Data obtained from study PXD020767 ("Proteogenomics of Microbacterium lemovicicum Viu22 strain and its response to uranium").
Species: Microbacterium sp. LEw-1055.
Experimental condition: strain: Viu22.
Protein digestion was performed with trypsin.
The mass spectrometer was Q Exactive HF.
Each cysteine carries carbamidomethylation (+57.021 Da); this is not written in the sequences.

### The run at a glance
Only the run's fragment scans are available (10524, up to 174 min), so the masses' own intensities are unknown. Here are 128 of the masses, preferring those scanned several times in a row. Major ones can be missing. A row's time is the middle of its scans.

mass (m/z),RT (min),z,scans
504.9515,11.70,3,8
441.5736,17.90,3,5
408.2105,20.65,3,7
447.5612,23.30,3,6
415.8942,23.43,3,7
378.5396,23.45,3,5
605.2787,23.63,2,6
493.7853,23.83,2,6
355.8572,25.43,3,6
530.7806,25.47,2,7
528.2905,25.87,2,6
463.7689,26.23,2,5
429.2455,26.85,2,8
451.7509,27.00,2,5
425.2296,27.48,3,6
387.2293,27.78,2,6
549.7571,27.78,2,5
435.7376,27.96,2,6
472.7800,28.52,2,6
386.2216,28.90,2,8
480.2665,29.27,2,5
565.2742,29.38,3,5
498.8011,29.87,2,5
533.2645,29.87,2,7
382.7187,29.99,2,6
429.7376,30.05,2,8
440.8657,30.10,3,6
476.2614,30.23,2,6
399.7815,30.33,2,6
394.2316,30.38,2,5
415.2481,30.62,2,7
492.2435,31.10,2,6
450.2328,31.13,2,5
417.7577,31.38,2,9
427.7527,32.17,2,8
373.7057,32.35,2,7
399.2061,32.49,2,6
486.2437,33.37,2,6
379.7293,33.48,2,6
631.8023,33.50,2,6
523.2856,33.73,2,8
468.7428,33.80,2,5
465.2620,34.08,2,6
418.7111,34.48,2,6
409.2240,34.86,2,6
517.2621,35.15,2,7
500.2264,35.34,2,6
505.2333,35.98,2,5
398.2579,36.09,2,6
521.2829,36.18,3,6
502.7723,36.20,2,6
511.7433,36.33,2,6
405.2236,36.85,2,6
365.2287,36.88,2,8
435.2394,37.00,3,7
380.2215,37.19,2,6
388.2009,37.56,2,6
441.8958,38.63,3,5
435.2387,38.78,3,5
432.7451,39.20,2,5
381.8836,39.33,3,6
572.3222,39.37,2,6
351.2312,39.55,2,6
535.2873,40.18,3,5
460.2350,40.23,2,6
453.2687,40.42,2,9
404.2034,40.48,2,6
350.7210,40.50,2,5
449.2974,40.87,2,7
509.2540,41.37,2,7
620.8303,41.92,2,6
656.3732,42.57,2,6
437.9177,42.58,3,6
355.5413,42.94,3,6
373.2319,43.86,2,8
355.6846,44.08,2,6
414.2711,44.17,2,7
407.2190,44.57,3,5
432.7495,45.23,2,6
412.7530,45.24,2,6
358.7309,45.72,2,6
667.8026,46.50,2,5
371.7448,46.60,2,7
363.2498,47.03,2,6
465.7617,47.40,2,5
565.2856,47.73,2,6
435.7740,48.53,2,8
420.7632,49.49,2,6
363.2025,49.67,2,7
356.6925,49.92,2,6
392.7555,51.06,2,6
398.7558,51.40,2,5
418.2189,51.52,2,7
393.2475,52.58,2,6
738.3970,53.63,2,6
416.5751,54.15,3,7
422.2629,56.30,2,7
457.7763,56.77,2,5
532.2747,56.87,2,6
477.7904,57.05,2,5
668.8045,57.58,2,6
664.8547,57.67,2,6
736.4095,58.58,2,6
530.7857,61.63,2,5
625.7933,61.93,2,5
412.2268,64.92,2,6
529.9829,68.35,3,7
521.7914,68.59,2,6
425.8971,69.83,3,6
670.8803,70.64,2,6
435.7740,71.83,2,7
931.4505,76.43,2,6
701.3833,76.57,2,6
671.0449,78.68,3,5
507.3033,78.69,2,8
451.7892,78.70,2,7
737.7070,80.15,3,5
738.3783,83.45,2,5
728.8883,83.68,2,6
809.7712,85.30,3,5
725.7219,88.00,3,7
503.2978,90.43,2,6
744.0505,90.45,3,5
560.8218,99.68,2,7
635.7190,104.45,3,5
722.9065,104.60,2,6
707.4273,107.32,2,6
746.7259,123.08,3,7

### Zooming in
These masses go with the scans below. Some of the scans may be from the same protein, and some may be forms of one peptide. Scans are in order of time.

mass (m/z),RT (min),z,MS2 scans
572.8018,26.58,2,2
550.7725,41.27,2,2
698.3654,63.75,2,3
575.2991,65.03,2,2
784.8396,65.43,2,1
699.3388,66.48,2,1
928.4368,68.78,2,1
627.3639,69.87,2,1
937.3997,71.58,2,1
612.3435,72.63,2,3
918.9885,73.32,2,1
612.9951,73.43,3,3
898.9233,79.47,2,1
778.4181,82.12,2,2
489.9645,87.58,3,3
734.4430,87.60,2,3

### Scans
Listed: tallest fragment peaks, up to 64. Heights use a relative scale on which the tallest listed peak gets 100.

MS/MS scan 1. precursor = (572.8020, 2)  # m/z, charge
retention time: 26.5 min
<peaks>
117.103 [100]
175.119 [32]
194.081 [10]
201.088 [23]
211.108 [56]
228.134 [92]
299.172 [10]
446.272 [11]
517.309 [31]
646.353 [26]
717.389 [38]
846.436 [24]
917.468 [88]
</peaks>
Best candidate: VQAEAEATAVR
Assignment confidence: 0.99
Explained peaks: [(175.119, "y1"), (201.088, "AE internal"), (211.108, "b2-NH3"), (228.134, "b2"), (299.172, "b3"), (446.272, "y4"), (517.309, "y5"), (646.353, "y6"), (717.389, "y7"), (846.436, "y8"), (917.468, "y9")]

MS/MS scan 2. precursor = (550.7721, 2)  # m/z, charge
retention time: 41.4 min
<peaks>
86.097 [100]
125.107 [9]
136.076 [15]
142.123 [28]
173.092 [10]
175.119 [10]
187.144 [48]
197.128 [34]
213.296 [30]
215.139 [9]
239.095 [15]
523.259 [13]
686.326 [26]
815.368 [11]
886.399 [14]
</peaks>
Best candidate: LTAEYANYR
Assignment confidence: 0.99
Explained peaks: [(86.097, "imm L/I"), (136.076, "imm Y"), (173.092, "TA internal"), (175.119, "y1"), (187.144, "a2"), (197.128, "b2-H2O"), (215.139, "b2"), (523.259, "y4"), (686.326, "y5"), (815.368, "y6"), (886.399, "y7")]

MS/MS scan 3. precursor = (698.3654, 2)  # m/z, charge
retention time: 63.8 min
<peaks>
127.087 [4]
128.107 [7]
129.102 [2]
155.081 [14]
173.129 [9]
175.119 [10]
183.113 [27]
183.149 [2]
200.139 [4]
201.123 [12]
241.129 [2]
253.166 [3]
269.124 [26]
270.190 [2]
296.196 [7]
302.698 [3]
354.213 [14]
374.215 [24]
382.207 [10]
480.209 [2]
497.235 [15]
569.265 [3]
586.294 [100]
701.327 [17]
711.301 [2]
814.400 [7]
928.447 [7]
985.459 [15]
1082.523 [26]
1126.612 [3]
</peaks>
Best candidate: unassigned

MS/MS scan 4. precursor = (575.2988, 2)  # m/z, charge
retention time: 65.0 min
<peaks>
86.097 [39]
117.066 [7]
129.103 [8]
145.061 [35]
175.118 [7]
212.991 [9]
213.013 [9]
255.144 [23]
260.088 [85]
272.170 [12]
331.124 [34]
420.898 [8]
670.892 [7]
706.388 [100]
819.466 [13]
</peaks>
Best candidate: SGDAISFVTPR
Assignment confidence: 0.99
Explained peaks: [(86.097, "imm L/I"), (117.066, "a2"), (145.061, "b2"), (175.118, "y1"), (255.144, "y2-NH3"), (260.088, "b3"), (272.170, "y2"), (331.124, "b4"), (706.388, "y6"), (819.466, "y7")]

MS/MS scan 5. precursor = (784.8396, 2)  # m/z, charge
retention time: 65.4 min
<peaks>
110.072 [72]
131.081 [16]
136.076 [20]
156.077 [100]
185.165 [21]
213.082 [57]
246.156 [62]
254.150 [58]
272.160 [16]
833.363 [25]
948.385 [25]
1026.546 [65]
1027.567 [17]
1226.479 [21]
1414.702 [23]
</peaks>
Best candidate: ASLADYDLEDDDAR
Assignment confidence: 0.90
Explained peaks: [(131.081, "a2"), (136.076, "imm Y"), (246.156, "y2"), (254.150, "b3-H2O"), (272.160, "b3"), (833.363, "y7"), (948.385, "y8"), (1226.479, "y10")]

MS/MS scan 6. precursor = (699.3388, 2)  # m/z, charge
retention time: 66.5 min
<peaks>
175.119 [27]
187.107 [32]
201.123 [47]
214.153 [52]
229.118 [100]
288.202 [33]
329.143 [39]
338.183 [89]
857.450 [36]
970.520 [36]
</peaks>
Best candidate: VELAAQGEFDYR
Assignment confidence: 0.90
Explained peaks: [(175.119, "y1"), (201.123, "a2"), (229.118, "b2"), (338.183, "y2")]

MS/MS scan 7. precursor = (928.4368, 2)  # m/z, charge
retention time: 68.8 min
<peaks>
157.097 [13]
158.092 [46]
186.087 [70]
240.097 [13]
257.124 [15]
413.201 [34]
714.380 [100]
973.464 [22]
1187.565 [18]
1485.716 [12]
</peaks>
Best candidate: NAADPSLDVSGDPEDVVR
Assignment confidence: 0.90
Explained peaks: [(158.092, "a2"), (186.087, "b2"), (240.097, "b3-NH3"), (257.124, "b3"), (413.201, "DPSL internal"), (714.380, "y6"), (973.464, "y9"), (1187.565, "y11")]

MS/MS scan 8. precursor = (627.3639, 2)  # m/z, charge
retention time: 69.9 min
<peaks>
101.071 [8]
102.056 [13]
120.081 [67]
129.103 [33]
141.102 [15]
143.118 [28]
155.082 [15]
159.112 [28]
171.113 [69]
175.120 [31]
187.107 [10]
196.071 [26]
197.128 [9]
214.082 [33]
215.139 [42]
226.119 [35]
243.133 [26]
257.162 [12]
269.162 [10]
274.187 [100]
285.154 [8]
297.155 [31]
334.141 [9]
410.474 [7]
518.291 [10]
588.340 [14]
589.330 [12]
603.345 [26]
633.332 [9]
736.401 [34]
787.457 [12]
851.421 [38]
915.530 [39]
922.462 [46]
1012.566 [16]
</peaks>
Best candidate: VAAPGAALTIDVR
Assignment confidence: 0.99
Explained peaks: [(143.118, "a2"), (171.113, "b2"), (175.120, "y1"), (226.119, "APG internal"), (257.162, "y2-NH3"), (274.187, "y2"), (297.155, "AAPG internal"), (603.345, "y5"), (787.457, "y7"), (915.530, "y9"), (1012.566, "y10")]
Probably mixed in: GSSVADFAEITR, 2+, precursor 626.81. Ions: y4 518.291, y5 589.330, y6 736.401, y7 851.421, y8 922.462

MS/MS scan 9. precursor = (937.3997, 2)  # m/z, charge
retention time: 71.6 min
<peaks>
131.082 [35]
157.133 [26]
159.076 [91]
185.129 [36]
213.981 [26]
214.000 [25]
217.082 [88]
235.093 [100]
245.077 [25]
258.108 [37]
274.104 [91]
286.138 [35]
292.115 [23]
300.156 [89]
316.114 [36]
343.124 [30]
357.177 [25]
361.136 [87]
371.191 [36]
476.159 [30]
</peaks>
Best candidate: unidentified

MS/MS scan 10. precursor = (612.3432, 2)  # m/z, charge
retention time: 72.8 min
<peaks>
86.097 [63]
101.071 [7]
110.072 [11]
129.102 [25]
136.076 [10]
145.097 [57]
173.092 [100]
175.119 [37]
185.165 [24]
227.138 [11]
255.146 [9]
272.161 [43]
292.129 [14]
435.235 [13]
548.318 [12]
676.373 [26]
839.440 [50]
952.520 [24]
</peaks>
Best candidate: TAVIYQIYPR
Assignment confidence: 0.99
Explained peaks: [(86.097, "imm L/I"), (101.071, "imm Q"), (136.076, "imm Y"), (145.097, "a2"), (173.092, "b2"), (175.119, "y1"), (255.146, "y2-NH3"), (272.161, "b3"), (292.129, "YQ internal"), (435.235, "y3"), (548.318, "b5"), (676.373, "b6"), (839.440, "y6"), (952.520, "b8")]

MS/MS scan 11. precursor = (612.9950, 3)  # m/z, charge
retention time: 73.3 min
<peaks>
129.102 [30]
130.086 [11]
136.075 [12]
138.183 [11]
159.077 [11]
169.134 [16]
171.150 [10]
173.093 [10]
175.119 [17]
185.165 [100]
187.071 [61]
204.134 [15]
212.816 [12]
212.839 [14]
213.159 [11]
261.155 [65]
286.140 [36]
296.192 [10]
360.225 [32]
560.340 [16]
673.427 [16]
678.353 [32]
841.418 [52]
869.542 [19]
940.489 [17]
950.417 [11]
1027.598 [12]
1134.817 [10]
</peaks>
Best candidate: IVDDTHEGTPVLSLVGGK
Assignment confidence: 0.90
Explained peaks: [(129.102, "y1-H2O"), (130.086, "y1-NH3"), (159.077, "GT internal"), (185.165, "a2"), (187.071, "EG internal"), (204.134, "y2"), (213.159, "b2"), (261.155, "y3"), (360.225, "y4"), (560.340, "y6"), (673.427, "y7"), (869.542, "y9"), (950.417, "b9-H2O"), (1027.598, "y11")]

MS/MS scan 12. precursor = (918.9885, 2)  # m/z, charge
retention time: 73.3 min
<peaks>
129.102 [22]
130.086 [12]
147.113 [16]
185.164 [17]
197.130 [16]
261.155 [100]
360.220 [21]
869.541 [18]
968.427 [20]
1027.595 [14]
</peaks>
The same neutral mass as scan 11, at another charge and at about the same time. Recurring here: scan 11's y3, y4, y9 and y11.
Best candidate: IVDDTHEGTPVLSLVGGK
Assignment confidence: 0.90
Explained peaks: [(129.102, "y1-H2O"), (130.086, "y1-NH3"), (147.113, "y1"), (185.164, "a2"), (261.155, "y3"), (360.220, "y4"), (869.541, "y9"), (968.427, "b9"), (1027.595, "y11")]

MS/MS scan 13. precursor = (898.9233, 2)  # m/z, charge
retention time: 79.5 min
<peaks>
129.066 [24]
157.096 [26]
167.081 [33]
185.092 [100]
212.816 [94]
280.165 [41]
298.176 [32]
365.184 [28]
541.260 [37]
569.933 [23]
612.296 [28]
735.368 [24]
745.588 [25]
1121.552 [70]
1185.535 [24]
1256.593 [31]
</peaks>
Best candidate: GADPSLASSEFLQEAM[Oxidation]K
Assignment confidence: 0.90
Explained peaks: [(129.066, "b2"), (280.165, "PSL-H2O internal"), (298.176, "PSL internal"), (365.184, "y3"), (541.260, "b6"), (612.296, "b7"), (735.368, "y6"), (1185.535, "y10"), (1256.593, "y11")]

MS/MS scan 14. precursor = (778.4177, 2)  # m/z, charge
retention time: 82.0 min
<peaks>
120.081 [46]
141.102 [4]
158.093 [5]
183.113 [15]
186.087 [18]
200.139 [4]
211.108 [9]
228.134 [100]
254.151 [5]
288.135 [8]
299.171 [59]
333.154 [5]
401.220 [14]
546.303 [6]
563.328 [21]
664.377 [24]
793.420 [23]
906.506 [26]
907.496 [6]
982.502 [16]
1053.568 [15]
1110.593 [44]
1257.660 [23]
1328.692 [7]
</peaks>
Best candidate: INAFGFIETPYRK
Assignment confidence: 0.99
Explained peaks: [(120.081, "imm F"), (158.093, "NA-CO internal"), (186.087, "NA internal"), (200.139, "a2"), (211.108, "b2-NH3"), (228.134, "b2"), (299.171, "b3"), (333.154, "NAF internal"), (546.303, "y4-NH3"), (563.328, "y4"), (664.377, "y5"), (793.420, "y6"), (906.506, "y7"), (1053.568, "y8"), (1110.593, "y9"), (1257.660, "y10"), (1328.692, "y11")]

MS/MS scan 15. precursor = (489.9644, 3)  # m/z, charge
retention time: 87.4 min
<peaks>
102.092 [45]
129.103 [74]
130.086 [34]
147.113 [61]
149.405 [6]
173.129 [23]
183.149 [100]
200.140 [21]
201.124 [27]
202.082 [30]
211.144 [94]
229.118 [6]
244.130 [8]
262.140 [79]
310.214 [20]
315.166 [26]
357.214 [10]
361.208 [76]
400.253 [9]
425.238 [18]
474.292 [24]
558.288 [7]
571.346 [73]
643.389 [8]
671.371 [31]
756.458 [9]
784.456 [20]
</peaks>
Best candidate: ISNIKDLLPIVDK
Assignment confidence: 0.99
Explained peaks: [(129.103, "y1-H2O"), (130.086, "y1-NH3"), (147.113, "y1"), (173.129, "a2"), (183.149, "LP-CO internal"), (201.124, "b2"), (202.082, "SN internal"), (211.144, "LP internal"), (229.118, "DL internal"), (244.130, "y2-H2O"), (262.140, "y2"), (310.214, "PIV internal"), (315.166, "b3"), (357.214, "IKD internal"), (361.208, "y3"), (425.238, "PIVD internal"), (474.292, "y4"), (571.346, "y5"), (671.371, "b6"), (756.458, "a7"), (784.456, "b7")]

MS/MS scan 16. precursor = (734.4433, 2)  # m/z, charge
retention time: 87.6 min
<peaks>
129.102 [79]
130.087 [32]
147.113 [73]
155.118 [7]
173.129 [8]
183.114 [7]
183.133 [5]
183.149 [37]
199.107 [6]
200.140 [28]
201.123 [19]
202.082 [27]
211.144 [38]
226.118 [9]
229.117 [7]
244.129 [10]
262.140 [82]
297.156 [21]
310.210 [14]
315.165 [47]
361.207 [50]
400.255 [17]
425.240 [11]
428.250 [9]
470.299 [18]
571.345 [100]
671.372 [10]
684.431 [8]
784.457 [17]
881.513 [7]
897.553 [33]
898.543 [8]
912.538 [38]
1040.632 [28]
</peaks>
The same neutral mass as scan 15, at another charge and at about the same time. Shared peaks include that scan's b2, b3, b6, b7, y1, y2, y3 and y5.
Best candidate: ISNIKDLLPIVDK
Assignment confidence: 0.99
Explained peaks: [(129.102, "y1-H2O"), (130.087, "y1-NH3"), (147.113, "y1"), (173.129, "a2"), (183.114, "b2-H2O"), (183.149, "LP-CO internal"), (201.123, "b2"), (202.082, "SN internal"), (211.144, "LP internal"), (229.117, "DL internal"), (244.129, "y2-H2O"), (262.140, "y2"), (297.156, "b3-H2O"), (310.210, "PIV internal"), (315.165, "b3"), (361.207, "y3"), (400.255, "a4"), (425.240, "PIVD internal"), (428.250, "b4"), (470.299, "IKDL internal"), (571.345, "y5"), (671.372, "b6"), (684.431, "y6"), (784.457, "b7"), (912.538, "y8"), (1040.632, "y9")]

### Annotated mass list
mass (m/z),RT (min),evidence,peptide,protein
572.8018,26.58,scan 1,VQAEAEATAVR,-
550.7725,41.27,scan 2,LTAEYANYR,-
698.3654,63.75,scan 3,no label,-
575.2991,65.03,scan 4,SGDAISFVTPR,-
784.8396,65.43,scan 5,ASLADYDLEDDDAR,-
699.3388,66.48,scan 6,VELAAQGEFDYR,-
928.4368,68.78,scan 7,NAADPSLDVSGDPEDVVR,-
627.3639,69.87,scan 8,VAAPGAALTIDVR,-
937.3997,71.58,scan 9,no label,-
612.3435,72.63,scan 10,TAVIYQIYPR,Alpha-amylase (A0A2T7W8Q8)
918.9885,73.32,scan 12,IVDDTHEGTPVLSLVGGK,-
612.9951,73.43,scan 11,IVDDTHEGTPVLSLVGGK,-
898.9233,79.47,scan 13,GADPSLASSEFLQEAM[Oxidation]K,aglE
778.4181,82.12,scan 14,INAFGFIETPYRK,-
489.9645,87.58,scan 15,ISNIKDLLPIVDK,groEL
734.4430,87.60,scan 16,ISNIKDLLPIVDK,groEL